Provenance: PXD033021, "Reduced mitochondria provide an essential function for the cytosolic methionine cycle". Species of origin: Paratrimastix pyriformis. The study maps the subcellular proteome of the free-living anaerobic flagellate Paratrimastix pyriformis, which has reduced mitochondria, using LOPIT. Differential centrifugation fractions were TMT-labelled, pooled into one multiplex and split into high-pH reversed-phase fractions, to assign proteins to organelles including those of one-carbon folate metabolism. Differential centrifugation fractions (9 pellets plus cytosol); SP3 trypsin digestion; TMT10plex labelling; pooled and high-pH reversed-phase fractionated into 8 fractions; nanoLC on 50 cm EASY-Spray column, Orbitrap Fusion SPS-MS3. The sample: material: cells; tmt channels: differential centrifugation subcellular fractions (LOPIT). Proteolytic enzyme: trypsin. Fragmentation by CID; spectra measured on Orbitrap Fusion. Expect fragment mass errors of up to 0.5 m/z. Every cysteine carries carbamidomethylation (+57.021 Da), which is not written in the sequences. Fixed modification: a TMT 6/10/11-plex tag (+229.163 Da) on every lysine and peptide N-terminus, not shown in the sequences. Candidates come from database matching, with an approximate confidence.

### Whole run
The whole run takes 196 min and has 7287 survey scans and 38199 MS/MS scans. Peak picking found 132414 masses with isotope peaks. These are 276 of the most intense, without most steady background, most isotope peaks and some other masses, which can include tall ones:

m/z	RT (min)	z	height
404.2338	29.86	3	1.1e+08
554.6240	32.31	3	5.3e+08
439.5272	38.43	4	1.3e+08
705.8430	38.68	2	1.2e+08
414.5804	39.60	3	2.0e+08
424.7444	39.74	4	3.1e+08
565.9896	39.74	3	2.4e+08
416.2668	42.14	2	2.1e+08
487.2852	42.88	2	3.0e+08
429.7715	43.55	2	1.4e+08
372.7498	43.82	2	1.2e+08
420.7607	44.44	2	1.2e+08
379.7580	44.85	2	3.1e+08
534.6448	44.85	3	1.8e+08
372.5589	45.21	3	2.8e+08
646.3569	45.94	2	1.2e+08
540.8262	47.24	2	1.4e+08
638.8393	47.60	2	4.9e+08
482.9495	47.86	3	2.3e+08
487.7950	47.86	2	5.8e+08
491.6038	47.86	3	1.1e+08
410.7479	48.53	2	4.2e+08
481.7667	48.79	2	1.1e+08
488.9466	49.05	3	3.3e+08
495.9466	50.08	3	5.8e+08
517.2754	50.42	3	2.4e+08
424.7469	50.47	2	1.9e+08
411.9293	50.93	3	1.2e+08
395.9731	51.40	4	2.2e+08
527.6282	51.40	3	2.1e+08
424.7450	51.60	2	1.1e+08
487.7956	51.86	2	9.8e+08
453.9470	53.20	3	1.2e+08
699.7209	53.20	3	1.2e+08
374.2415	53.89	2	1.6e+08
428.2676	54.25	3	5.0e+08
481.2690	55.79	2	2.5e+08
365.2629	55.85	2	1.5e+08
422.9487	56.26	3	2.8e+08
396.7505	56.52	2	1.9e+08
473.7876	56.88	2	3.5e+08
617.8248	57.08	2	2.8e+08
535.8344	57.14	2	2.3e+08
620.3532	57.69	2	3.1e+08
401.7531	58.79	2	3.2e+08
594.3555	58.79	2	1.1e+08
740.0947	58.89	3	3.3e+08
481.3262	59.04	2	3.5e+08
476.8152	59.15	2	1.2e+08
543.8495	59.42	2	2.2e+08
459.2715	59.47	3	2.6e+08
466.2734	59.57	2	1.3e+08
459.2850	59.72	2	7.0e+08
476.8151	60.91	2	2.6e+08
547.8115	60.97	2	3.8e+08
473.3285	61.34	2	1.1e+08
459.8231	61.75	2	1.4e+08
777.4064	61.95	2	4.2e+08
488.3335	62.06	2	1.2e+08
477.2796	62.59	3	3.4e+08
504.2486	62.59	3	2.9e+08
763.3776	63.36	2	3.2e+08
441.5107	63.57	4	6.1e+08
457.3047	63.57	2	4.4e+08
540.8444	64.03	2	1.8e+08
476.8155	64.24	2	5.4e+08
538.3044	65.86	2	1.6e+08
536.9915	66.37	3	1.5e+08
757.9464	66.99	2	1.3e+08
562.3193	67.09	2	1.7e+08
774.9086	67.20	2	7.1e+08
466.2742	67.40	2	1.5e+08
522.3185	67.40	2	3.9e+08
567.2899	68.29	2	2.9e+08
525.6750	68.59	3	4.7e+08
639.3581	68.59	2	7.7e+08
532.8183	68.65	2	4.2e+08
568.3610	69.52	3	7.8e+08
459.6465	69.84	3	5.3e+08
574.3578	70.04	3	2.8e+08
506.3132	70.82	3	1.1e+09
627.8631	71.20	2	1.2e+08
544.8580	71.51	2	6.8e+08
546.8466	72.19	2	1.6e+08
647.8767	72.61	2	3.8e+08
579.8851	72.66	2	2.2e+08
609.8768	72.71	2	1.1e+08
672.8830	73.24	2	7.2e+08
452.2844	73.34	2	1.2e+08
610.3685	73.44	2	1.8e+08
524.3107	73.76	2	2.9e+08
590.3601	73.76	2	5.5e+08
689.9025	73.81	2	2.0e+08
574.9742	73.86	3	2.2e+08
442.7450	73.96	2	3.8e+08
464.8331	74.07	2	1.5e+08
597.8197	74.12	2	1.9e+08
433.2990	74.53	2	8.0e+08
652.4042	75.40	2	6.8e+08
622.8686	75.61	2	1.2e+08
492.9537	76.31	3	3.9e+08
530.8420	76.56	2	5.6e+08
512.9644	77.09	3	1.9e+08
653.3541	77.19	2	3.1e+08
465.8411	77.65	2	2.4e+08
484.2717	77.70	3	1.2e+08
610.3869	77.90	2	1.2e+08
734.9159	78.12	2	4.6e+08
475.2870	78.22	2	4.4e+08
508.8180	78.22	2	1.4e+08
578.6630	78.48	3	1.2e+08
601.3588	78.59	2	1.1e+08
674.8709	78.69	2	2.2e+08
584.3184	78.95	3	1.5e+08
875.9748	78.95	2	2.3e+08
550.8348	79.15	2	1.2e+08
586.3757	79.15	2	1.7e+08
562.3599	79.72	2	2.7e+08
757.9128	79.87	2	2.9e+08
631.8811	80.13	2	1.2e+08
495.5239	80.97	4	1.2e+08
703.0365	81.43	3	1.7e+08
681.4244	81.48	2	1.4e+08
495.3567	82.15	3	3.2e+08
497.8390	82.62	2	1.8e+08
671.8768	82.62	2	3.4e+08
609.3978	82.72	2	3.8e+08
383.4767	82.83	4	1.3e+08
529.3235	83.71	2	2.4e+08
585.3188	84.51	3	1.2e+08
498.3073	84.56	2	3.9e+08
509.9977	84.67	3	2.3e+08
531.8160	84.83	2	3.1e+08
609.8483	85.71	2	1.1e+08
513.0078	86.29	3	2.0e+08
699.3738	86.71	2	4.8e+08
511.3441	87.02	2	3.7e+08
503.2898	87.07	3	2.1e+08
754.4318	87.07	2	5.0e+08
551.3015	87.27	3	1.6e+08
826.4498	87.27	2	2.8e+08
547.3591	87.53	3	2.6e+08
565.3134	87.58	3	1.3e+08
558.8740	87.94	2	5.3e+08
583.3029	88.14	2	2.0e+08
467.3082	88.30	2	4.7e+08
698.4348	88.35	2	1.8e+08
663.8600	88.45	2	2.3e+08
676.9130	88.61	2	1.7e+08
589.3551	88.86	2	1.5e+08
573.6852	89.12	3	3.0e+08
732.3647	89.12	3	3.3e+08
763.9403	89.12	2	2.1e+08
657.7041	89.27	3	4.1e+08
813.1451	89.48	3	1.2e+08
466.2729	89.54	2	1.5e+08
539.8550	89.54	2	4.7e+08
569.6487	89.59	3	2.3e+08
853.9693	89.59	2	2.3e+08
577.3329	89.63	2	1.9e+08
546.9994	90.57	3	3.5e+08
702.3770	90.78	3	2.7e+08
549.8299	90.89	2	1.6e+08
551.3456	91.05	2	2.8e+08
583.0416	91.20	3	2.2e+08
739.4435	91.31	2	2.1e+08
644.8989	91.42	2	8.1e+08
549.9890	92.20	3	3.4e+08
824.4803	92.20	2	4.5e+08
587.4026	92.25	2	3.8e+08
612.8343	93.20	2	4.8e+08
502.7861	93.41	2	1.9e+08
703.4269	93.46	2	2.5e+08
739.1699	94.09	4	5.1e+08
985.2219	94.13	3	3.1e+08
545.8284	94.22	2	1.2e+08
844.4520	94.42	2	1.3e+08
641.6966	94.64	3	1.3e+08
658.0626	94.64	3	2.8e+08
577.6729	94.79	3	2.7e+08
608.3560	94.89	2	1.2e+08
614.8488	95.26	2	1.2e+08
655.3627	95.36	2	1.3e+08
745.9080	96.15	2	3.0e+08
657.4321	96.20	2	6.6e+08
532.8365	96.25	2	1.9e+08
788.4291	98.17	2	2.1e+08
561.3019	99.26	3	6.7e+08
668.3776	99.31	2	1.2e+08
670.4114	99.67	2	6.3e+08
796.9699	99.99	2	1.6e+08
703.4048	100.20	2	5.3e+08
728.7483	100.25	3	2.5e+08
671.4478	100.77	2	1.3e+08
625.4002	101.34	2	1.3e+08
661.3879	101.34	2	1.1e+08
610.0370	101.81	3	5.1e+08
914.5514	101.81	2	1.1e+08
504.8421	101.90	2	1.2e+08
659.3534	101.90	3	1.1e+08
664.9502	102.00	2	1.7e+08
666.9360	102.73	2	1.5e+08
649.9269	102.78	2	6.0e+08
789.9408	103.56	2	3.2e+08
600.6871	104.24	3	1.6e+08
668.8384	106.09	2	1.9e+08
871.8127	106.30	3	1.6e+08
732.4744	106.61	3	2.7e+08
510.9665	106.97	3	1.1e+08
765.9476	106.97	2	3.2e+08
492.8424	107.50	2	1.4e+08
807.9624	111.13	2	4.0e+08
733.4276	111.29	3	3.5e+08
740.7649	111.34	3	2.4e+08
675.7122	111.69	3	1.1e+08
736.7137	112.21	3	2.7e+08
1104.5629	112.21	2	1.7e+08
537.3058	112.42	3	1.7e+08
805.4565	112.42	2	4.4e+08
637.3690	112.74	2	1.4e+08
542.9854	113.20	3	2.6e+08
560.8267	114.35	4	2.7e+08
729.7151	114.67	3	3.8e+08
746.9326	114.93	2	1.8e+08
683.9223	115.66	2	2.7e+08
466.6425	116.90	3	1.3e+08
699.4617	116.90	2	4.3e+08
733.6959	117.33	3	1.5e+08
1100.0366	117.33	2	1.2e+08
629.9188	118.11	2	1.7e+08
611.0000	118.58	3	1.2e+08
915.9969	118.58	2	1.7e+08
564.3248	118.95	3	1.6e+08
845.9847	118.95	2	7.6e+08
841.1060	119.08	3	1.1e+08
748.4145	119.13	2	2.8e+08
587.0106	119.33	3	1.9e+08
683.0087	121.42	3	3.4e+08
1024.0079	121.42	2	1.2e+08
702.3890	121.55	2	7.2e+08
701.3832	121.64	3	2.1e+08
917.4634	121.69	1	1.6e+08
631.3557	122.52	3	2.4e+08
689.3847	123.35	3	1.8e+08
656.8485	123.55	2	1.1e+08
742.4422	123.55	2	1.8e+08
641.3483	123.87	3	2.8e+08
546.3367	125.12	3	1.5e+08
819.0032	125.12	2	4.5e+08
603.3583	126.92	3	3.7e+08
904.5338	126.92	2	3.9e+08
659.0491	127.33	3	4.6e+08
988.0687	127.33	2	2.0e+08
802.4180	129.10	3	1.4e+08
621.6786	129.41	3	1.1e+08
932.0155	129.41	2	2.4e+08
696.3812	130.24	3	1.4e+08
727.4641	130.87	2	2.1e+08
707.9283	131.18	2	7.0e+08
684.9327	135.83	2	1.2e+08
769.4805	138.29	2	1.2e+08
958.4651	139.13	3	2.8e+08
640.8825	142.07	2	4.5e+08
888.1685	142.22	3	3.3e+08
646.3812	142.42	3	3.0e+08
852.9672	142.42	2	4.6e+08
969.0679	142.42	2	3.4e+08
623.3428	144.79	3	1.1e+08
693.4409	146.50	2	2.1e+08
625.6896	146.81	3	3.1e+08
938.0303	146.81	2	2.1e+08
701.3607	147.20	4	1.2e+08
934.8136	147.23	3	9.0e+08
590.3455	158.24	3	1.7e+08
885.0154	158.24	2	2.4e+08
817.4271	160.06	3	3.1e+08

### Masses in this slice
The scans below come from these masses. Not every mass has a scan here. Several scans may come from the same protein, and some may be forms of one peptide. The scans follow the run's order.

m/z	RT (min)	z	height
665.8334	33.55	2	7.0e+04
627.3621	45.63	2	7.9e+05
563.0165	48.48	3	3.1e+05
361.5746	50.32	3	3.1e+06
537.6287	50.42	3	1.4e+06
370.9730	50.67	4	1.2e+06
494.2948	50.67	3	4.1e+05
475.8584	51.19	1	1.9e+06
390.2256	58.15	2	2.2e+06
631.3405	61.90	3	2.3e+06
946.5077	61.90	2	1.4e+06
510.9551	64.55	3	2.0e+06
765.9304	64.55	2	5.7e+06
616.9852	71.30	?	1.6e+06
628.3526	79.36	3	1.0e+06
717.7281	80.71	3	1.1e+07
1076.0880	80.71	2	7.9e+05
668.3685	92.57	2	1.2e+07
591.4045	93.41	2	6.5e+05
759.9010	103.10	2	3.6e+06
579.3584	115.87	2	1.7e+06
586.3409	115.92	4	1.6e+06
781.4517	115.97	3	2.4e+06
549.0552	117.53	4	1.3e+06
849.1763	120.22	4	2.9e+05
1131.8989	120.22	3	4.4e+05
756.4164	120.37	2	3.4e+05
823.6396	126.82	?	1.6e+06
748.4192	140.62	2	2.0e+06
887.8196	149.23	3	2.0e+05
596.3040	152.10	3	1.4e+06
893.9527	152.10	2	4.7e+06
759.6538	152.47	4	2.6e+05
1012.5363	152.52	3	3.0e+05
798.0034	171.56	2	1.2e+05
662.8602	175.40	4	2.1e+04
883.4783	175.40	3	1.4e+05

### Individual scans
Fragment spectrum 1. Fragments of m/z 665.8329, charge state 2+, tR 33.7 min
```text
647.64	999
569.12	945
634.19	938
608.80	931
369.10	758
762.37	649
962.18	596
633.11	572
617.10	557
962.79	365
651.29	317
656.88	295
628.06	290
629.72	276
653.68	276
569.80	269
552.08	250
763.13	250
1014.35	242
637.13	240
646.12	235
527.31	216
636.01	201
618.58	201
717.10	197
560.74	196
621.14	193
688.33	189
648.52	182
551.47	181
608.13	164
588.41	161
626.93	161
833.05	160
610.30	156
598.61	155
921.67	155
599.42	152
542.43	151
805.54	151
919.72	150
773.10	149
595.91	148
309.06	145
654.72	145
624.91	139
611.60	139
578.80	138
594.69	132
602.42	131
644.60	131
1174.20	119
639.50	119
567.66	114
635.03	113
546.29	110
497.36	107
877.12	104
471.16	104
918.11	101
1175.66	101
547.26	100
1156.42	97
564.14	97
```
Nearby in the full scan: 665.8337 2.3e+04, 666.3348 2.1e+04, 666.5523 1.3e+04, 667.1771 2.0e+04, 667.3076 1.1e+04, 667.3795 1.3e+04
Rank 1: SHDYTEPPR
Estimated confidence: high
Protein: GTP cyclohydrolase (PAPYR_2625, A0ABQ8UTU7)
Fragment matches: 369.10 -> y(3) | 762.37 -> y(6) | 877.12 -> y(7) | 1014.35 -> y(8) | 569.12 -> b(3) | 962.18 -> b(6) | 1156.42 -> b(8) | 656.88 -> prec-H2O++

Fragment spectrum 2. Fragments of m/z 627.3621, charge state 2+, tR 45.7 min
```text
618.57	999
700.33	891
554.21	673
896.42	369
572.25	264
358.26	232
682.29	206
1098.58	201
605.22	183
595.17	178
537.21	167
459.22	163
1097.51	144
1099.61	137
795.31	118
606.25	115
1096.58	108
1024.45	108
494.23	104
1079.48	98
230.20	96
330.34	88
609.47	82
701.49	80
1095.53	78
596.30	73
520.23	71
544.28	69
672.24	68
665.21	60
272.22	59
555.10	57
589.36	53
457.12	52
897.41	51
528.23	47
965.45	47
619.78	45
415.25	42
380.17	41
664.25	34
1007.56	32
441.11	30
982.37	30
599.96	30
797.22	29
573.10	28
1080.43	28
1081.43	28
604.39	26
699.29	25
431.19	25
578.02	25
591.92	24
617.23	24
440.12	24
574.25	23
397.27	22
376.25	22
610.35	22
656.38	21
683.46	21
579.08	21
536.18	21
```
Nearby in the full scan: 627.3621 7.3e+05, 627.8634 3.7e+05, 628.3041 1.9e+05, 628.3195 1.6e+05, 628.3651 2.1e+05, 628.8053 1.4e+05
Rank 1: QTIQPPANR
Estimated confidence: high
Protein: GTP cyclohydrolase (PAPYR_2625, A0ABQ8UTU7)
Fragment matches: 457.12 -> y(4) | 554.21 -> y(5) | 682.29 -> y(6) | 795.31 -> y(7) | 896.42 -> y(8) | 358.26 -> b(1) | 459.22 -> b(2) | 572.25 -> b(3) | 700.33 -> b(4) | 965.45 -> b(7) | 1079.48 -> b(8) | 536.18 -> y(5)-H2O | 537.21 -> y(5)-NH3 | 664.25 -> y(6)-H2O | 665.21 -> y(6)-NH3 | 441.11 -> b(2)-H2O | 431.19 -> a(2) | 544.28 -> a(3) | 618.57 -> prec-H2O++ | 555.10 -> y(5) iso1 | 573.10 -> b(3) iso1 | 701.49 -> b(4) iso1 | 897.41 -> y(8) iso1 | 1080.43 -> b(8) iso1

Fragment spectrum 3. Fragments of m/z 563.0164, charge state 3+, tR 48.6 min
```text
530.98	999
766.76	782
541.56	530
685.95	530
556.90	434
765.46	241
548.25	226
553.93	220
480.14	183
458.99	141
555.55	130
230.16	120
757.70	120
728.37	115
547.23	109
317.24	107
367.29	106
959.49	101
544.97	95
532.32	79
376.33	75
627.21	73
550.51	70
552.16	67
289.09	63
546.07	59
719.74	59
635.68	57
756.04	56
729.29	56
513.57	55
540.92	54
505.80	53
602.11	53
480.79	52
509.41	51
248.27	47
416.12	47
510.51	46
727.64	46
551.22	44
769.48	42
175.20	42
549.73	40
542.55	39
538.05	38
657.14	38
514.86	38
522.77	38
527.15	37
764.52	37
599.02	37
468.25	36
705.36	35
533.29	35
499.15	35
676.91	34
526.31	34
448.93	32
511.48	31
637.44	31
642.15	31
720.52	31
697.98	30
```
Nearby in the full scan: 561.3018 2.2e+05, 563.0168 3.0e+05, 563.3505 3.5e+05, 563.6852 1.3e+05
Rank 1: SPAAATPEKK
Estimated confidence: medium
Protein: Nucleolar GTP-binding protein 2 (PAPYR_4925, A0ABQ8UL22), if the peptide is right
Fragment matches: 376.33 -> y(1) | 367.29 -> y(2)++ | 959.49 -> y(4) | 480.14 -> y(4)++ | 530.98 -> y(5)++ | 637.44 -> y(8)++ | 685.95 -> y(9)++ | 317.24 -> b(1) | 627.21 -> b(5) | 728.37 -> b(6) | 289.09 -> a(1) | 556.90 -> prec-H2O+++ | 729.29 -> b(6) iso1

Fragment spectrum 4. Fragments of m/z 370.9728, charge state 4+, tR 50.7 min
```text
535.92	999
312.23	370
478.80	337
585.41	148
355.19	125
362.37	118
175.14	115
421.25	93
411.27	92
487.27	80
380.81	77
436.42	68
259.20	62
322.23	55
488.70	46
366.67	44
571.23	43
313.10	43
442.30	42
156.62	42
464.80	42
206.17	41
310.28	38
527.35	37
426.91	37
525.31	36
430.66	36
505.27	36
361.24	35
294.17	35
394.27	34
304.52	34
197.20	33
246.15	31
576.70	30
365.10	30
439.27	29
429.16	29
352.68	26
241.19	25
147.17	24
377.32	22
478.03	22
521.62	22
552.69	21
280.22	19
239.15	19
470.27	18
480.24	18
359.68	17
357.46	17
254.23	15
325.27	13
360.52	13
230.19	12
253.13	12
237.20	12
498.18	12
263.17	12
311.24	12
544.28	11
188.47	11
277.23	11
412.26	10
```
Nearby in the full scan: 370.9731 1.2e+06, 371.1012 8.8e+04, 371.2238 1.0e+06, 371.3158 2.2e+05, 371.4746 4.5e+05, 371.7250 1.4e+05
Rank 1: FQVRPVNVHR
Estimated confidence: high
Protein: aspartyl aminopeptidase (PAPYR_2883, A0ABQ8UV87)
Fragment matches: 175.14 -> y(1) | 312.23 -> y(2) | 411.27 -> y(3) | 525.31 -> y(4) | 377.32 -> b(1) | 505.27 -> b(2) | 478.80 -> b(6)++ | 535.92 -> b(7)++ | 585.41 -> b(8)++ | 412.26 -> y(3) iso1

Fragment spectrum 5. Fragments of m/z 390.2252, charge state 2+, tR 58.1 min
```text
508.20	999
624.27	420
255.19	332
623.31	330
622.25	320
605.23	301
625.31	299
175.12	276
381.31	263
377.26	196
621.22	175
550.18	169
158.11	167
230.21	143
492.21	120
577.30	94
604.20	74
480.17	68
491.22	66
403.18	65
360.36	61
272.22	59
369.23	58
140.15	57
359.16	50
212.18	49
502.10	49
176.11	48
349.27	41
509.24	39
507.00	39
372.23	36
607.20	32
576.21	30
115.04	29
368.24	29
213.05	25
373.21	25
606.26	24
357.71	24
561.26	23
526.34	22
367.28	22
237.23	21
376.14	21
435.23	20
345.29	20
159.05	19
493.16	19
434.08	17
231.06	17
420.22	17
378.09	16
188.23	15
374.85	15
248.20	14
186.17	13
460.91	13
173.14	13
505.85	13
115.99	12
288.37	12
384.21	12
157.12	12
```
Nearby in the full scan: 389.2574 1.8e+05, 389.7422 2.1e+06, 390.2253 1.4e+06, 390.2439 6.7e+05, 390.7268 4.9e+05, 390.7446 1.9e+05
Rank 1: no confident match

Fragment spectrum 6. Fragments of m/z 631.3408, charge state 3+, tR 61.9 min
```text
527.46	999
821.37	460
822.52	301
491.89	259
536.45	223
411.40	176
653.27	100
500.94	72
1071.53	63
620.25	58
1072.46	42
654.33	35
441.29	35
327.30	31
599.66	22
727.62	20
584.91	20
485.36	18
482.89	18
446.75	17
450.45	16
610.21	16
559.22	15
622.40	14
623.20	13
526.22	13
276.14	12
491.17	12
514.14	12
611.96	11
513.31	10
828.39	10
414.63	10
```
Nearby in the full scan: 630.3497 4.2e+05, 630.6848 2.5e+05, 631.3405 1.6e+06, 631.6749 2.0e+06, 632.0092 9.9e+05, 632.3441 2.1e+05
Rank 1: EEAPATATAPAPAPAAAR
Estimated confidence: fairly high
Protein: Nucleolar GTP-binding protein 2 (PAPYR_4925, A0ABQ8UL22)
Fragment matches: 653.27 -> y(7) | 327.30 -> y(7)++ | 821.37 -> y(9) | 411.40 -> y(9)++ | 500.94 -> b(8)++ | 1071.53 -> b(9) | 536.45 -> b(9)++ | 620.25 -> b(11)++ | 491.89 -> b(8)-H2O++ | 527.46 -> b(9)-H2O++ | 654.33 -> y(7) iso1 | 822.52 -> y(9) iso1 | 1072.46 -> b(9) iso1

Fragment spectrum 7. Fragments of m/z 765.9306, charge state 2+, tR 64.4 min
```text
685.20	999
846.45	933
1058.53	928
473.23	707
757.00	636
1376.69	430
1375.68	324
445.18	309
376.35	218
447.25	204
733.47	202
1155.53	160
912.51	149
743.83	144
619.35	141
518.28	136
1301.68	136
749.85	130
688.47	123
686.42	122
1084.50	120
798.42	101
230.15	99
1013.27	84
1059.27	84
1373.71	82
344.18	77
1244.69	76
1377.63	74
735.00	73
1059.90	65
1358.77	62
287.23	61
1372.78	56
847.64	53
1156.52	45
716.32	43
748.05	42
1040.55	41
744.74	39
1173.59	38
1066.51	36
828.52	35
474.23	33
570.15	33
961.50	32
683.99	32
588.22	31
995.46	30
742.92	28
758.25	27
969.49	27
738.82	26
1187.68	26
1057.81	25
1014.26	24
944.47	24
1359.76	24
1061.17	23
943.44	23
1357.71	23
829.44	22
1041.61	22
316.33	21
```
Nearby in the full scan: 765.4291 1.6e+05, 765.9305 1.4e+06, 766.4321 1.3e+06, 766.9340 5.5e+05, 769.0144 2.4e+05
Rank 1: GGEPDLNTAAK
Estimated confidence: high
Protein: Nucleolar GTP-binding protein 2 (PAPYR_4925, A0ABQ8UL22)
Fragment matches: 376.35 -> y(1) | 447.25 -> y(2) | 518.28 -> y(3) | 619.35 -> y(4) | 733.47 -> y(5) | 846.45 -> y(6) | 961.50 -> y(7) | 1058.53 -> y(8) | 1187.68 -> y(9) | 1244.69 -> y(10) | 287.23 -> b(1) | 344.18 -> b(2) | 473.23 -> b(3) | 570.15 -> b(4) | 685.20 -> b(5) | 798.42 -> b(6) | 912.51 -> b(7) | 1084.50 -> b(9) | 1155.53 -> b(10) | 716.32 -> y(5)-NH3 | 828.52 -> y(6)-H2O | 943.44 -> y(7)-H2O | 944.47 -> y(7)-NH3 | 1040.55 -> y(8)-H2O | 995.46 -> b(8)-H2O | 1066.51 -> b(9)-H2O | 445.18 -> a(3) | 757.00 -> prec-H2O++ | 474.23 -> b(3) iso1 | 847.64 -> y(6) iso1 | 1156.52 -> b(10) iso1

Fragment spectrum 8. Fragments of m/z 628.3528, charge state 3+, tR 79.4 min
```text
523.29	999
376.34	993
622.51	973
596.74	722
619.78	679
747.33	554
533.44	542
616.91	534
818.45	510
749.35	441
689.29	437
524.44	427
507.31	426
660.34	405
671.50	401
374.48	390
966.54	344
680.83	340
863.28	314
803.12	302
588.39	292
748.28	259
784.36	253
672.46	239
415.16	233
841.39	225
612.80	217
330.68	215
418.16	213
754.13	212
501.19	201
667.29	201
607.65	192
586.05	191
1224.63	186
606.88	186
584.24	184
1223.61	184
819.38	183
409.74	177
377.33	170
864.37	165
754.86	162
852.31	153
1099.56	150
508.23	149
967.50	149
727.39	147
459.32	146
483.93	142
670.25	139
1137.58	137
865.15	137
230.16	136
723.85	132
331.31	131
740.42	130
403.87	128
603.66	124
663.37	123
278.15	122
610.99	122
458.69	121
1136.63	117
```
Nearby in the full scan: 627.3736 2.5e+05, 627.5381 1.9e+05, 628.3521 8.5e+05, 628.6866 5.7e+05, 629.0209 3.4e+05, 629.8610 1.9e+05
Rank 1: TSAVTYNVASHFK
Estimated confidence: high
Protein: Solute carrier family 35 member E3 (PAPYR_10838, A0ABQ8U7Y5)
Fragment matches: 376.34 -> y(1) | 523.29 -> y(2) | 660.34 -> y(3) | 330.68 -> y(3)++ | 747.33 -> y(4) | 374.48 -> y(4)++ | 818.45 -> y(5) | 409.74 -> y(5)++ | 459.32 -> y(6)++ | 331.31 -> b(1) | 418.16 -> b(2) | 588.39 -> b(4) | 689.29 -> b(5) | 852.31 -> b(6) | 966.54 -> b(7) | 483.93 -> b(7)++ | 533.44 -> b(8)++ | 1136.63 -> b(9) | 1223.61 -> b(10) | 612.80 -> b(10)++ | 680.83 -> b(11)++ | 754.86 -> b(12)++ | 622.51 -> prec-H2O+++ | 377.33 -> y(1) iso1 | 524.44 -> y(2) iso1 | 748.28 -> y(4) iso1 | 819.38 -> y(5) iso1 | 967.50 -> b(7) iso1

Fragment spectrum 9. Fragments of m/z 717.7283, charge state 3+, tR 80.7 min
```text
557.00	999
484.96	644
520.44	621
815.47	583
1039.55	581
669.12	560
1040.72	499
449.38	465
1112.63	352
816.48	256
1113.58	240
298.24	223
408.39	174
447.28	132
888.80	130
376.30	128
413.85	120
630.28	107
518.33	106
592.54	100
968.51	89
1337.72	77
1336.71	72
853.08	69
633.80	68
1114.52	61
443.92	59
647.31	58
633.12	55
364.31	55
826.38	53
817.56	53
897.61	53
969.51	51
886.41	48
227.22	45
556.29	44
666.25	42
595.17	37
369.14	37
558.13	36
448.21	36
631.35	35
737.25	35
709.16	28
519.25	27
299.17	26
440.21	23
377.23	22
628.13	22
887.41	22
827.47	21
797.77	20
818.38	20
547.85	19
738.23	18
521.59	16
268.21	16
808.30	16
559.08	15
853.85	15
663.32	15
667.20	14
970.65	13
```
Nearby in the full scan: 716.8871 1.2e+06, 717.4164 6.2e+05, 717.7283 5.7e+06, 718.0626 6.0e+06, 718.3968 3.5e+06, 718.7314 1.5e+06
Rank 1: EEAAPVAAAPEAPAEAAK
Estimated confidence: high
Protein: Nucleolar GTP-binding protein 2 (PAPYR_4925, A0ABQ8UL22)
Fragment matches: 376.30 -> y(1) | 447.28 -> y(2) | 518.33 -> y(3) | 647.31 -> y(4) | 815.47 -> y(6) | 408.39 -> y(6)++ | 886.41 -> y(7) | 443.92 -> y(7)++ | 1112.63 -> y(9) | 557.00 -> y(9)++ | 592.54 -> y(10)++ | 630.28 -> b(4) | 826.38 -> b(6) | 413.85 -> b(6)++ | 449.38 -> b(7)++ | 968.51 -> b(8) | 484.96 -> b(8)++ | 1039.55 -> b(9) | 520.44 -> b(9)++ | 1336.71 -> b(12) | 669.12 -> b(12)++ | 853.08 -> b(16)++ | 888.80 -> b(17)++ or y(17)-NH3++ | 377.23 -> y(1) iso1 | 448.21 -> y(2) iso1 | 519.25 -> y(3) iso1 | 631.35 -> b(4) iso1 | 816.48 -> y(6) iso1 | 827.47 -> b(6) iso1 | 887.41 -> y(7) iso1 | 969.51 -> b(8) iso1 | 1113.58 -> y(9) iso1

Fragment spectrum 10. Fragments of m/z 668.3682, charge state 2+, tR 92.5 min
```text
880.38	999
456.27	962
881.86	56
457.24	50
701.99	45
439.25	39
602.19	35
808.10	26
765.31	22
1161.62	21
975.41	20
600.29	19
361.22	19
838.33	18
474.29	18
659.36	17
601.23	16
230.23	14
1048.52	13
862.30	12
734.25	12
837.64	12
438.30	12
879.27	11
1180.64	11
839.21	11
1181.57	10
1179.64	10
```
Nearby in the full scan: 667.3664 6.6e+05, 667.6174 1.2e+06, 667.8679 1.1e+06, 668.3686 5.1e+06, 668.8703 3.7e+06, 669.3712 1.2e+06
Rank 1: MLQYDPALR
Estimated confidence: high
Protein: Cell division control protein 2 (PAPYR_7842, A0ABQ8UDE9)
Fragment matches: 456.27 -> y(4) | 602.19 -> b(3) | 765.31 -> b(4) | 880.38 -> b(5) | 1048.52 -> b(7) | 1161.62 -> b(8) | 439.25 -> y(4)-NH3 | 457.24 -> y(4) iso1

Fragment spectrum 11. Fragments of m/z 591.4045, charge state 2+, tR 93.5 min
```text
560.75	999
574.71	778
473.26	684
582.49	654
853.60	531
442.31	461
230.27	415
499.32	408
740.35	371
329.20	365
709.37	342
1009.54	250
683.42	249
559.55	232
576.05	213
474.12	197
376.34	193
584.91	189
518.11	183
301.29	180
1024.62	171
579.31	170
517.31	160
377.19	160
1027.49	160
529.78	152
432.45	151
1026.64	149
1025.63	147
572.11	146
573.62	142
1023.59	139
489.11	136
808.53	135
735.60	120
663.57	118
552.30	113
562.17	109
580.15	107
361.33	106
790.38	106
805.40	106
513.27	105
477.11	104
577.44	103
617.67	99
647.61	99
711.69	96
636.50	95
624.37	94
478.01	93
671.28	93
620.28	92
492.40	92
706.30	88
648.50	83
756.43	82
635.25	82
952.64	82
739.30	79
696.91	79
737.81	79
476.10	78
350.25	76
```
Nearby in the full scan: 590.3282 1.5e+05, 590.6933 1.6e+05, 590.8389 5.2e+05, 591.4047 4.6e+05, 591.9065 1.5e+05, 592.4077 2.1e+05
Rank 1: VLGPLPK
Estimated confidence: fairly high
Protein: Serine/threonine-protein kinase AFC2 (PAPYR_610, A0ABQ8UW12)
Fragment matches: 376.34 -> y(1) | 473.26 -> y(2) | 683.42 -> y(4) | 740.35 -> y(5) | 853.60 -> y(6) | 329.20 -> b(1) | 442.31 -> b(2) | 499.32 -> b(3) | 709.37 -> b(5) | 301.29 -> a(1) | 582.49 -> prec-H2O++ | 474.12 -> y(2) iso1

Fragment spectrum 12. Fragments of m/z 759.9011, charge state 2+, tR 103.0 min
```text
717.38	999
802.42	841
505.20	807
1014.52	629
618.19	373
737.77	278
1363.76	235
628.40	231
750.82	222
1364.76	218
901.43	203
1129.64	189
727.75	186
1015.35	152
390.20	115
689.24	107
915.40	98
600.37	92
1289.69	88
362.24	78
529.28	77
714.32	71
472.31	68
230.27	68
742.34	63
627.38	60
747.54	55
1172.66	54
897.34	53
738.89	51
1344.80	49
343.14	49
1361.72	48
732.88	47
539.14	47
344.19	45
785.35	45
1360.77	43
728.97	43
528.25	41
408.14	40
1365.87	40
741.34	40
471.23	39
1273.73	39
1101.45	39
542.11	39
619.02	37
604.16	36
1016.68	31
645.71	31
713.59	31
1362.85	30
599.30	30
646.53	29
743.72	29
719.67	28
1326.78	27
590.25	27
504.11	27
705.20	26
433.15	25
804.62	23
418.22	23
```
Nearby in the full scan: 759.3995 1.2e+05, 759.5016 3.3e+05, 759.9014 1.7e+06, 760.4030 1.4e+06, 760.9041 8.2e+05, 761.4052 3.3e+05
Rank 1: CDLVPTWATAR
Estimated confidence: high
Protein: Nucleolar GTP-binding protein 2 (PAPYR_4925, A0ABQ8UL22)
Fragment matches: 418.22 -> y(4) | 802.42 -> y(7) | 901.43 -> y(8) | 1014.52 -> y(9) | 1129.64 -> y(10) | 390.20 -> b(1) | 505.20 -> b(2) | 618.19 -> b(3) | 717.38 -> b(4) | 915.40 -> b(6) | 1101.45 -> b(7) | 1172.66 -> b(8) | 1273.73 -> b(9) | 1344.80 -> b(10) | 785.35 -> y(7)-NH3 | 600.37 -> b(3)-H2O | 1326.78 -> b(10)-H2O | 362.24 -> a(1) | 590.25 -> a(3) | 689.24 -> a(4) | 750.82 -> prec-H2O++ | 619.02 -> b(3) iso1 | 1015.35 -> y(9) iso1

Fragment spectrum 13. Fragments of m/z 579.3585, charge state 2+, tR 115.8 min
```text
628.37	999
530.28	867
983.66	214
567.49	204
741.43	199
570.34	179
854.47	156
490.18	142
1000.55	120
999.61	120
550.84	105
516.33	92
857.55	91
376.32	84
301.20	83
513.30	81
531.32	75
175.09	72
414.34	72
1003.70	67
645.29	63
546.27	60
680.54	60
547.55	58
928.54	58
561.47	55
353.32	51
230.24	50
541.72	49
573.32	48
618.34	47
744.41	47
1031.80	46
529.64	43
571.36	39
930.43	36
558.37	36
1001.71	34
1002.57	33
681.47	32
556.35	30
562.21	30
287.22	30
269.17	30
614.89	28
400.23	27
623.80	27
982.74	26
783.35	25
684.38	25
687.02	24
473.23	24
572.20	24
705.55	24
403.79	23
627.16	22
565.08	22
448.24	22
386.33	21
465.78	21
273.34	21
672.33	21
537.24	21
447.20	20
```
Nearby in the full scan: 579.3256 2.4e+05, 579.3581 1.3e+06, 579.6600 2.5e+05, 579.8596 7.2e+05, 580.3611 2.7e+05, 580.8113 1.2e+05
Rank 1: ALVDLLER
Estimated confidence: high
Protein: Transmembrane protein 62 (PAPYR_12401, A0ABQ8U1Y3)
Fragment matches: 175.09 -> y(1) | 530.28 -> y(4) | 645.29 -> y(5) | 744.41 -> y(6) | 857.55 -> y(7) | 301.20 -> b(1) | 414.34 -> b(2) | 513.30 -> b(3) | 628.37 -> b(4) | 741.43 -> b(5) | 854.47 -> b(6) | 983.66 -> b(7) | 400.23 -> y(3)-NH3 | 386.33 -> a(2) | 570.34 -> prec-H2O++ | 531.32 -> y(4) iso1

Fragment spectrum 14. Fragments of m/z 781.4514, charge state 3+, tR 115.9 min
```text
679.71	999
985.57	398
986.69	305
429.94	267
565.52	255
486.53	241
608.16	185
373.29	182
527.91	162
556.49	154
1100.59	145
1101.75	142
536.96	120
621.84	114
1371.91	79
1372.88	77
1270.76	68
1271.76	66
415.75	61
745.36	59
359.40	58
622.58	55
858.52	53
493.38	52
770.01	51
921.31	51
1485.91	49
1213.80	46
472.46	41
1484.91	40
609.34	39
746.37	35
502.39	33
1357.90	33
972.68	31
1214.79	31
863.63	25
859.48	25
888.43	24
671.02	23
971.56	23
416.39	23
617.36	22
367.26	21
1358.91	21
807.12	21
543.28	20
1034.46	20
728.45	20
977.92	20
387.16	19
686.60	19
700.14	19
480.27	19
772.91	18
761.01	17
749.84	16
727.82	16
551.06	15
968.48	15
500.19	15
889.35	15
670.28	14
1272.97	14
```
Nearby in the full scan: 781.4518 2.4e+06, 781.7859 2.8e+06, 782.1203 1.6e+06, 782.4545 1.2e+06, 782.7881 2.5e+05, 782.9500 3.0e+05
Rank 1: HLQHIITGLDPTGIDLLTR
Estimated confidence: high
Protein: Cell division control protein 2 (PAPYR_7842, A0ABQ8UDE9)
Fragment matches: 502.39 -> y(4) | 617.36 -> y(5) | 888.43 -> y(8) | 985.57 -> y(9) | 493.38 -> y(9)++ | 1100.59 -> y(10) | 1213.80 -> y(11) | 1270.76 -> y(12) | 1484.91 -> y(14) | 367.26 -> b(1) | 745.36 -> b(4) | 373.29 -> b(4)++ | 858.52 -> b(5) | 429.94 -> b(5)++ | 971.56 -> b(6) | 486.53 -> b(6)++ | 536.96 -> b(7)++ | 565.52 -> b(8)++ | 1357.90 -> b(10) | 679.71 -> b(10)++ | 807.12 -> b(13)++ | 863.63 -> b(14)++ | 527.91 -> b(7)-H2O++ | 556.49 -> b(8)-H2O++ | 621.84 -> b(9)++ or y(17)+++ | 746.37 -> b(4) iso1 | 859.48 -> b(5) iso1 | 889.35 -> y(8) iso1 | 986.69 -> y(9) iso1 | 1214.79 -> y(11) iso1 | 1271.76 -> y(12) iso1 | 1358.91 -> b(10) iso1

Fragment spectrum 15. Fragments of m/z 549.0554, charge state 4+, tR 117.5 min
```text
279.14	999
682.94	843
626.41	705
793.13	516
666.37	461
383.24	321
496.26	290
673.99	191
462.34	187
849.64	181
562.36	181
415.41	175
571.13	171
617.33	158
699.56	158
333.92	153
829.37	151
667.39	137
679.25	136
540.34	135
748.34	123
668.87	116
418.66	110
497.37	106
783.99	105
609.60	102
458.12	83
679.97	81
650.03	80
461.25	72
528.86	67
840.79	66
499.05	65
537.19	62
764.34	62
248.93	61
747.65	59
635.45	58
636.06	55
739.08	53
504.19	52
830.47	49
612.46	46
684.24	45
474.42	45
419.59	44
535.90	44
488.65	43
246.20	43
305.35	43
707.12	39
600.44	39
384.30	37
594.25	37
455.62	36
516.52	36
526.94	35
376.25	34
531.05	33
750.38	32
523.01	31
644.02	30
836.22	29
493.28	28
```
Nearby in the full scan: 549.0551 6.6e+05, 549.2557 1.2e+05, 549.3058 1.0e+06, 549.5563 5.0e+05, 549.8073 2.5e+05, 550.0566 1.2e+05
Rank 1: DLIQHSAEQLYGLIHAR
Estimated confidence: high
Protein: Casein kinase II subunit beta (PAPYR_7441, A0ABQ8UD20)
Fragment matches: 246.20 -> y(2) | 383.24 -> y(3) | 496.26 -> y(4) | 666.37 -> y(6) | 333.92 -> y(6)++ | 829.37 -> y(7) | 415.41 -> y(7)++ | 600.44 -> y(10)++ | 636.06 -> y(11)++ | 679.25 -> y(12)++ | 748.34 -> y(13)++ | 458.12 -> b(2) | 699.56 -> b(4) | 462.34 -> b(6)++ | 562.36 -> b(8)++ | 626.41 -> b(9)++ | 682.94 -> b(10)++ | 764.34 -> b(11)++ | 793.13 -> b(12)++ | 849.64 -> b(13)++ | 783.99 -> b(12)-H2O++ | 617.33 -> b(9)-H2O++ or y(16)+++ | 673.99 -> b(10)-H2O++ or b(16)+++ | 384.30 -> y(3) iso1 | 497.37 -> y(4) iso1 | 667.39 -> y(6) iso1 | 830.47 -> y(7) iso1

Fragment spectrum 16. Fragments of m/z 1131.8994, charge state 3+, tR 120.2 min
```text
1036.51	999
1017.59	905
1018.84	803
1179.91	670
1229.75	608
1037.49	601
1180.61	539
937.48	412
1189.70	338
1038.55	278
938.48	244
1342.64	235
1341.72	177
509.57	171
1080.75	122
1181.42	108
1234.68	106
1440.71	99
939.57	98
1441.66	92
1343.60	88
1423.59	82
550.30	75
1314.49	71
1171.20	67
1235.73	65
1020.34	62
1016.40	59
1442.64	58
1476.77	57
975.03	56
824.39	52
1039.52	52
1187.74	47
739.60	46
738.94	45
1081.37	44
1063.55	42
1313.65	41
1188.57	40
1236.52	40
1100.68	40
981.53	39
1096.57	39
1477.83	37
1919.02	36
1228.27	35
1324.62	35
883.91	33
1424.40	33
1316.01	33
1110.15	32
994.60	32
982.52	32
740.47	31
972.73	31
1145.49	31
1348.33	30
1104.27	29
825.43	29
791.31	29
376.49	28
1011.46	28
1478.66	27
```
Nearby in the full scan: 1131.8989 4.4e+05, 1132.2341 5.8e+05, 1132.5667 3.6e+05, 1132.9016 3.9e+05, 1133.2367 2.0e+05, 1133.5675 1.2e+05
Rank 1: SM[Oxidation]STTAIVPTPDGEDAVECGIPEQLSSK
Estimated confidence: fairly high
Protein: Adenylyl cyclase-associated protein (PAPYR_7821, A0ABQ8UH99)
Fragment matches: 550.30 -> y(3) | 1017.59 -> y(7) | 509.57 -> y(7)++ | 1187.74 -> y(9) | 1476.77 -> y(11) | 738.94 -> y(11)++ | 1080.75 -> y(18)++ | 1179.91 -> y(20)++ | 824.39 -> b(6) | 937.48 -> b(7) | 1036.51 -> b(8) | 1234.68 -> b(10) | 1313.65 -> b(11)-H2O | 825.43 -> b(6) iso1 | 938.48 -> b(7) iso1 | 1037.49 -> b(8) iso1 | 1188.57 -> y(9) iso1 | 1235.73 -> b(10) iso1 | 1477.83 -> y(11) iso1

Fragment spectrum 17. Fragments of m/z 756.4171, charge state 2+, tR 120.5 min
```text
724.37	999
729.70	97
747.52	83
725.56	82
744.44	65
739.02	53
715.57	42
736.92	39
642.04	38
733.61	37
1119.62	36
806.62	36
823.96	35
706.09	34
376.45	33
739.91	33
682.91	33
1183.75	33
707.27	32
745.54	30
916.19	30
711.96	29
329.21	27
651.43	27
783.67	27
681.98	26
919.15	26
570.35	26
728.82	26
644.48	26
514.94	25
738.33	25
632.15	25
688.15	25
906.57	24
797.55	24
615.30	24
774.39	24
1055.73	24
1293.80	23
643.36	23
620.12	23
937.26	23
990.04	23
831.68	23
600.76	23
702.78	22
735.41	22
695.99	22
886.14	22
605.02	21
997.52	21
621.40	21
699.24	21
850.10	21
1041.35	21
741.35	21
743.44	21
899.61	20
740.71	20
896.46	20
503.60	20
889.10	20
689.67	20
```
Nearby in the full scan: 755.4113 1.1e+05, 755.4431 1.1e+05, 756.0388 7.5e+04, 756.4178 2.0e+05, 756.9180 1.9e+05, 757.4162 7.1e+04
Rank 1: VWQYISLM[Oxidation]AR
Estimated confidence: fairly high
Protein: Nucleolar GTP-binding protein 2 (PAPYR_4925, A0ABQ8UL22)
Fragment matches: 997.52 -> y(8) | 329.21 -> b(1) | 643.36 -> b(3) | 1119.62 -> b(7) | 615.30 -> a(3) | 747.52 -> prec-H2O++

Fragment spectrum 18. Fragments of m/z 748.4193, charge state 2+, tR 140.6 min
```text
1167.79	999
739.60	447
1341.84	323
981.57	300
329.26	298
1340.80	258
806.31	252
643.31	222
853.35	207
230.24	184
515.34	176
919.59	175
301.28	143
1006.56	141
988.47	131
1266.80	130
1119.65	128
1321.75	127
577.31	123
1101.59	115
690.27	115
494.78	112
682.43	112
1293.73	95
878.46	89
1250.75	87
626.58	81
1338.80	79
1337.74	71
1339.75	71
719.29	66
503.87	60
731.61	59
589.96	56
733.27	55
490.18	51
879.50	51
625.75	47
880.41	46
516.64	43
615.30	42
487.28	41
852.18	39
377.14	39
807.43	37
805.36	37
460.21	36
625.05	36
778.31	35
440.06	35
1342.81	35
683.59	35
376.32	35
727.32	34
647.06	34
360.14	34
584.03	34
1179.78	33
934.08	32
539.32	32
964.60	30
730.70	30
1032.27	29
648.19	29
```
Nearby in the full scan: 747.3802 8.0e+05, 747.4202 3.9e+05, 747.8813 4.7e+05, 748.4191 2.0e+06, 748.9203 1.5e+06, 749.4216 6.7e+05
Compared with scan 17, the neutral mass is about 16.00 Da lighter. Shared peaks include scan 17's b(1), b(3) and b(7). Moved by the same mass: that scan's y(8) to 981.57.
Rank 1: VWQYISLMAR
Estimated confidence: high
Protein: Nucleolar GTP-binding protein 2 (PAPYR_4925, A0ABQ8UL22)
Fragment matches: 377.14 -> y(3) | 490.18 -> y(4) | 577.31 -> y(5) | 690.27 -> y(6) | 853.35 -> y(7) | 981.57 -> y(8) | 1167.79 -> y(9) | 329.26 -> b(1) | 515.34 -> b(2) | 643.31 -> b(3) | 806.31 -> b(4) | 919.59 -> b(5) | 1006.56 -> b(6) | 1119.65 -> b(7) | 1250.75 -> b(8) | 1321.75 -> b(9) | 360.14 -> y(3)-NH3 | 964.60 -> y(8)-NH3 | 988.47 -> b(6)-H2O | 1101.59 -> b(7)-H2O | 301.28 -> a(1) | 487.28 -> a(2) | 615.30 -> a(3) | 1293.73 -> a(9) | 739.60 -> prec-H2O++ | 807.43 -> b(4) iso1

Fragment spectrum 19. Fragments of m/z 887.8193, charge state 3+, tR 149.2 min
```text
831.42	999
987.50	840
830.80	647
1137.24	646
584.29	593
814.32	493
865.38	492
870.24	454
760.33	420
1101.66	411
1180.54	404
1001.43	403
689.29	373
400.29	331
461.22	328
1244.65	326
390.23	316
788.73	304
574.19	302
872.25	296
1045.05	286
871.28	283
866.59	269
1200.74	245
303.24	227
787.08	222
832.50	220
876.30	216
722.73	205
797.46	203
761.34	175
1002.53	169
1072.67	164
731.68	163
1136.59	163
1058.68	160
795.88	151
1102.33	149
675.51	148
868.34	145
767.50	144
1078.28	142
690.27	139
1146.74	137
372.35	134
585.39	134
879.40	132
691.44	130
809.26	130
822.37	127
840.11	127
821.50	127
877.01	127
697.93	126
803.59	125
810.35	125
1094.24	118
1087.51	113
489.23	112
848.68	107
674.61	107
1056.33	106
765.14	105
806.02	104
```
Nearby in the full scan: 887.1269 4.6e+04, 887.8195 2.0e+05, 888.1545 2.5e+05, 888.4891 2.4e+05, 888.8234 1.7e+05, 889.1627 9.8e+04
Rank 1: GLPSPPSPALSDIQALQADLASGAR
Estimated confidence: high
Protein: GTP cyclohydrolase (PAPYR_2625, A0ABQ8UTU7)
Fragment matches: 303.24 -> y(3) | 390.23 -> y(4) | 461.22 -> y(5) | 574.19 -> y(6) | 689.29 -> y(7) | 760.33 -> y(8) | 1001.43 -> y(10) | 1072.67 -> y(11) | 1200.74 -> y(12) | 400.29 -> b(2) | 584.29 -> b(4) | 865.38 -> b(7) | 1146.74 -> b(10) | 731.68 -> b(13)++ | 795.88 -> b(14)++ | 831.42 -> b(15)++ | 987.50 -> b(18)++ | 1045.05 -> b(19)++ | 1136.59 -> b(21)++ | 1180.54 -> b(22)++ | 1244.65 -> b(24)++ | 585.39 -> b(4) iso1 | 690.27 -> y(7) iso1 | 761.34 -> y(8) iso1 | 1002.53 -> y(10) iso1

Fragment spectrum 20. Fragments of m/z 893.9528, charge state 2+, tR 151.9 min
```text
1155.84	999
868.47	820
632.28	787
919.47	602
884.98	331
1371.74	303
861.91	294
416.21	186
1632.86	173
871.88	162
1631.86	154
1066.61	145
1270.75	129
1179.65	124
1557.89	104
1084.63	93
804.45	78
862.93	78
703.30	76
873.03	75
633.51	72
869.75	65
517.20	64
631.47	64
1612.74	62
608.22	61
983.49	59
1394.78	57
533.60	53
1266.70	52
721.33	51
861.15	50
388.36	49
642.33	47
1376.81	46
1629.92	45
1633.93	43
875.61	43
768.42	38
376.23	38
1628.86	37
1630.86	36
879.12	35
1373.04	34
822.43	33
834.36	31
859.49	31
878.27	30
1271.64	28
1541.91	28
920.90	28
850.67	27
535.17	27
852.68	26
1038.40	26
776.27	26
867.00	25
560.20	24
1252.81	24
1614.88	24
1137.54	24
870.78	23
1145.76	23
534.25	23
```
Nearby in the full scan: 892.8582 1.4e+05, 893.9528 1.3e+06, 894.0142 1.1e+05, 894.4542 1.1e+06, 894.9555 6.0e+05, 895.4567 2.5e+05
Rank 1: WTDATDFLSQFAR
Estimated confidence: high
Protein: Nucleolar GTP-binding protein 2 (PAPYR_4925, A0ABQ8UL22)
Fragment matches: 608.22 -> y(5) | 721.33 -> y(6) | 868.47 -> y(7) | 983.49 -> y(8) | 1084.63 -> y(9) | 1155.84 -> y(10) | 1270.75 -> y(11) | 1371.74 -> y(12) | 416.21 -> b(1) | 517.20 -> b(2) | 632.28 -> b(3) | 804.45 -> b(5) | 919.47 -> b(6) | 1066.61 -> b(7) | 1179.65 -> b(8) | 1266.70 -> b(9) | 1394.78 -> b(10) | 1541.91 -> b(11) | 1612.74 -> b(12) | 376.23 -> y(3)-NH3 | 1137.54 -> y(10)-H2O | 1376.81 -> b(10)-H2O | 388.36 -> a(1) | 884.98 -> prec-H2O++ | 1271.64 -> y(11) iso1

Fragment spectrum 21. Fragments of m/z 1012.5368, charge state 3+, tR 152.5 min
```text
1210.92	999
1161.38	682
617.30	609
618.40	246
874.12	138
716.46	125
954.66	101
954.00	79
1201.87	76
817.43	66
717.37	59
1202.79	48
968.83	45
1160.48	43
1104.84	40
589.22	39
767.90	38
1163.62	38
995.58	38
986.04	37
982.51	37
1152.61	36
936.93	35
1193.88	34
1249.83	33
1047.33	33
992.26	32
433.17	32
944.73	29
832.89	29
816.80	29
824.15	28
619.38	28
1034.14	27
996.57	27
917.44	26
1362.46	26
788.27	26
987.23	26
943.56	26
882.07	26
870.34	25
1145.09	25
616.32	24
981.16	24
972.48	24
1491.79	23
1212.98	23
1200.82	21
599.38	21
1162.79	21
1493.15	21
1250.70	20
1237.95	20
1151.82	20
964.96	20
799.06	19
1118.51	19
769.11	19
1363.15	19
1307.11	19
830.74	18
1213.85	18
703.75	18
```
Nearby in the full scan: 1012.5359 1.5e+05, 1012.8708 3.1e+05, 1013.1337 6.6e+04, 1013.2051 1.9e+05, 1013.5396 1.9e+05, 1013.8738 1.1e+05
Rank 1: M[Oxidation]LVQAGFQELEESQAWNLVPSGK
Estimated confidence: high
Protein: aspartyl aminopeptidase (PAPYR_2883, A0ABQ8UV87)
Fragment matches: 433.17 -> y(2) | 617.30 -> y(4) | 716.46 -> y(5) | 943.56 -> y(7) | 1491.79 -> b(11) | 954.00 -> b(15)++ | 599.38 -> y(4)-H2O | 817.43 -> a(6) | 618.40 -> y(4) iso1

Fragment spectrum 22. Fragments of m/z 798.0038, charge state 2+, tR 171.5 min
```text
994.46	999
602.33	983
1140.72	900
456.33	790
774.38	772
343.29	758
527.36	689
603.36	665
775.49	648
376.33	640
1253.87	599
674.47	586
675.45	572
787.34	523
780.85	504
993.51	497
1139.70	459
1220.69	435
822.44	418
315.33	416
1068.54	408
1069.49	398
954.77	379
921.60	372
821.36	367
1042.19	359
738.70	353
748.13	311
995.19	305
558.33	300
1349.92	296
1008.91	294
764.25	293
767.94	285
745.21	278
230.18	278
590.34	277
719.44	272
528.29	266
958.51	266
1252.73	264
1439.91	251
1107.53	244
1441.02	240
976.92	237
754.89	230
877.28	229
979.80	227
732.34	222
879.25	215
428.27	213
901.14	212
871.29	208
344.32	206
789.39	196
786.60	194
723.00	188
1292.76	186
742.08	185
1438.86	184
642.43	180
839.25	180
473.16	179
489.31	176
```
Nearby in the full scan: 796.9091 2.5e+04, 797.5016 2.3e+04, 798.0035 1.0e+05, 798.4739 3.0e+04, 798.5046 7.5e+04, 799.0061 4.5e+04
Rank 1: LIAFFGDLLK
Estimated confidence: high
Protein: diphosphoinositol-pentakisphosphate 1-kinase (PAPYR_3473, A0ABQ8UMM9)
Fragment matches: 376.33 -> y(1) | 489.31 -> y(2) | 602.33 -> y(3) | 774.38 -> y(5) | 921.60 -> y(6) | 1068.54 -> y(7) | 1139.70 -> y(8) | 1252.73 -> y(9) | 343.29 -> b(1) | 456.33 -> b(2) | 527.36 -> b(3) | 674.47 -> b(4) | 821.36 -> b(5) | 993.51 -> b(7) | 315.33 -> a(1) | 428.27 -> a(2) | 528.29 -> b(3) iso1

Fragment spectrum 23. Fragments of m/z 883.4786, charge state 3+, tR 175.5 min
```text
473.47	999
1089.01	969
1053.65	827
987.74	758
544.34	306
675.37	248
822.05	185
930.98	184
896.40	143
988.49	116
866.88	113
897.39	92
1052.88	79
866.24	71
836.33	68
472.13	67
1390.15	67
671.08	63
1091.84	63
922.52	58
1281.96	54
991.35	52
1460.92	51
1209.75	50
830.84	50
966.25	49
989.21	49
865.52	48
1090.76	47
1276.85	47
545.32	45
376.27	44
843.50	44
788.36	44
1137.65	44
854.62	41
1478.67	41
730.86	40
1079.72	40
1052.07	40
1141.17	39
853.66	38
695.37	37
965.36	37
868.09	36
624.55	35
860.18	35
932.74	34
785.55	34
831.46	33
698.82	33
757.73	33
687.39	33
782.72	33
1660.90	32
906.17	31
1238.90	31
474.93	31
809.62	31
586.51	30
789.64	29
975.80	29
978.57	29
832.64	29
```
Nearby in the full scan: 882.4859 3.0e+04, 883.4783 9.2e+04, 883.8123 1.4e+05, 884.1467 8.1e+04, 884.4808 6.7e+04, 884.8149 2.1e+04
Rank 1: NPDDPQPPWLASLAELMAPK
Estimated confidence: high
Protein: Transmembrane protein 62 (PAPYR_12401, A0ABQ8U1Y3)
Fragment matches: 376.27 -> y(1) | 473.47 -> y(2) | 544.34 -> y(3) | 675.37 -> y(4) | 788.36 -> y(5) | 988.49 -> y(7) | 896.40 -> b(6) | 695.37 -> b(10)++ | 730.86 -> b(11)++ | 1660.90 -> b(13) | 866.88 -> b(14)++ | 930.98 -> b(15)++ | 987.74 -> b(16)++ | 1089.01 -> b(18)++ | 822.05 -> b(13)-H2O++ | 545.32 -> y(3) iso1 | 897.39 -> b(6) iso1

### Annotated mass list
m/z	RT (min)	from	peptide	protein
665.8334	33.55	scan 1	SHDYTEPPR	GTP cyclohydrolase (A0ABQ8UTU7)
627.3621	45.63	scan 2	QTIQPPANR	GTP cyclohydrolase (A0ABQ8UTU7)
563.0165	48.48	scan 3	SPAAATPEKK (uncertain)	Nucleolar GTP-binding protein 2 (A0ABQ8UL22), if the peptide is right
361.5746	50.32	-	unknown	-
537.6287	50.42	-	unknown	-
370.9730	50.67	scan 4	FQVRPVNVHR	aspartyl aminopeptidase (A0ABQ8UV87)
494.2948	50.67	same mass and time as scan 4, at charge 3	FQVRPVNVHR	aspartyl aminopeptidase (A0ABQ8UV87)
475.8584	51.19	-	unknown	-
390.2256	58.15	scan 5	unknown	-
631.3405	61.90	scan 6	EEAPATATAPAPAPAAAR	Nucleolar GTP-binding protein 2 (A0ABQ8UL22)
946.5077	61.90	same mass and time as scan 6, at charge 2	EEAPATATAPAPAPAAAR	Nucleolar GTP-binding protein 2 (A0ABQ8UL22)
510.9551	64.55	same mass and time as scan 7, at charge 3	GGEPDLNTAAK	Nucleolar GTP-binding protein 2 (A0ABQ8UL22)
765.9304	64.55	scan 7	GGEPDLNTAAK	Nucleolar GTP-binding protein 2 (A0ABQ8UL22)
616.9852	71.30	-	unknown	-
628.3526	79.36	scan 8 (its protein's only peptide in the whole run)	TSAVTYNVASHFK	Solute carrier family 35 member E3 (A0ABQ8U7Y5) (rests on one peptide)
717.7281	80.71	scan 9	EEAAPVAAAPEAPAEAAK	Nucleolar GTP-binding protein 2 (A0ABQ8UL22)
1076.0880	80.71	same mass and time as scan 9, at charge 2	EEAAPVAAAPEAPAEAAK	Nucleolar GTP-binding protein 2 (A0ABQ8UL22)
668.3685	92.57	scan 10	MLQYDPALR	Cell division control protein 2 (A0ABQ8UDE9)
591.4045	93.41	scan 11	VLGPLPK	Serine/threonine-protein kinase AFC2 (A0ABQ8UW12)
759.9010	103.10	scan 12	CDLVPTWATAR	Nucleolar GTP-binding protein 2 (A0ABQ8UL22)
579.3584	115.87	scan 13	ALVDLLER	Transmembrane protein 62 (A0ABQ8U1Y3)
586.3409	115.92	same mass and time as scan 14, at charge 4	HLQHIITGLDPTGIDLLTR	Cell division control protein 2 (A0ABQ8UDE9)
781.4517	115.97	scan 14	HLQHIITGLDPTGIDLLTR	Cell division control protein 2 (A0ABQ8UDE9)
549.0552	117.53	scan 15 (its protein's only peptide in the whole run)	DLIQHSAEQLYGLIHAR	Casein kinase II subunit beta (A0ABQ8UD20) (rests on one peptide)
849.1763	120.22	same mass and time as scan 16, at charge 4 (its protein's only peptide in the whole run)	SM[Oxidation]STTAIVPTPDGEDAVECGIPEQLSSK	Adenylyl cyclase-associated protein (A0ABQ8UH99) (rests on one peptide)
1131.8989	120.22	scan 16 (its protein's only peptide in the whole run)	SM[Oxidation]STTAIVPTPDGEDAVECGIPEQLSSK	Adenylyl cyclase-associated protein (A0ABQ8UH99) (rests on one peptide)
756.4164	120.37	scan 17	VWQYISLM[Oxidation]AR	Nucleolar GTP-binding protein 2 (A0ABQ8UL22)
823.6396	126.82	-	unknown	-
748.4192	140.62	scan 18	VWQYISLMAR	Nucleolar GTP-binding protein 2 (A0ABQ8UL22)
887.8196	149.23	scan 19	GLPSPPSPALSDIQALQADLASGAR	GTP cyclohydrolase (A0ABQ8UTU7)
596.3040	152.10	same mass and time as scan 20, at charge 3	WTDATDFLSQFAR	Nucleolar GTP-binding protein 2 (A0ABQ8UL22)
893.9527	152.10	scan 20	WTDATDFLSQFAR	Nucleolar GTP-binding protein 2 (A0ABQ8UL22)
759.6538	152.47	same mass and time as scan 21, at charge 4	M[Oxidation]LVQAGFQELEESQAWNLVPSGK	aspartyl aminopeptidase (A0ABQ8UV87)
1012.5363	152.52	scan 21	M[Oxidation]LVQAGFQELEESQAWNLVPSGK	aspartyl aminopeptidase (A0ABQ8UV87)
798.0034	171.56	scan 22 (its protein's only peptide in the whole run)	LIAFFGDLLK	diphosphoinositol-pentakisphosphate 1-kinase (A0ABQ8UMM9) (rests on one peptide)
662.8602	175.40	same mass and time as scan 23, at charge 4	NPDDPQPPWLASLAELMAPK	Transmembrane protein 62 (A0ABQ8U1Y3)
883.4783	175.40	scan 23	NPDDPQPPWLASLAELMAPK	Transmembrane protein 62 (A0ABQ8U1Y3)

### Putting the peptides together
- Scans 1, 2 and 19: 3 peptides of GTP cyclohydrolase (PAPYR_2625, A0ABQ8UTU7). These scans cover residues 906-930, 1175-1183 and 1251-1259 of its 1721 residues.
- Scans 4 and 21: 2 peptides of aspartyl aminopeptidase (PAPYR_2883, A0ABQ8UV87). These scans cover residues 27-49 and 134-143 of its 445 residues.
- Scans 6, 7, 9, 12, 17, 18 and 20: 6 peptides of Nucleolar GTP-binding protein 2 (PAPYR_4925, A0ABQ8UL22). These scans cover residues 273-283, 363-372, 432-444, 452-462, 681-698 and 715-732 of its 923 residues. Scan 3 may belong here too.
- Scans 10 and 14: 2 peptides of Cell division control protein 2 (PAPYR_7842, A0ABQ8UDE9). These scans cover residues 326-353 of its 382 residues.
- Scans 13 and 23: 2 peptides of Transmembrane protein 62 (PAPYR_12401, A0ABQ8U1Y3). These scans cover residues 292-299 and 593-612 of its 825 residues.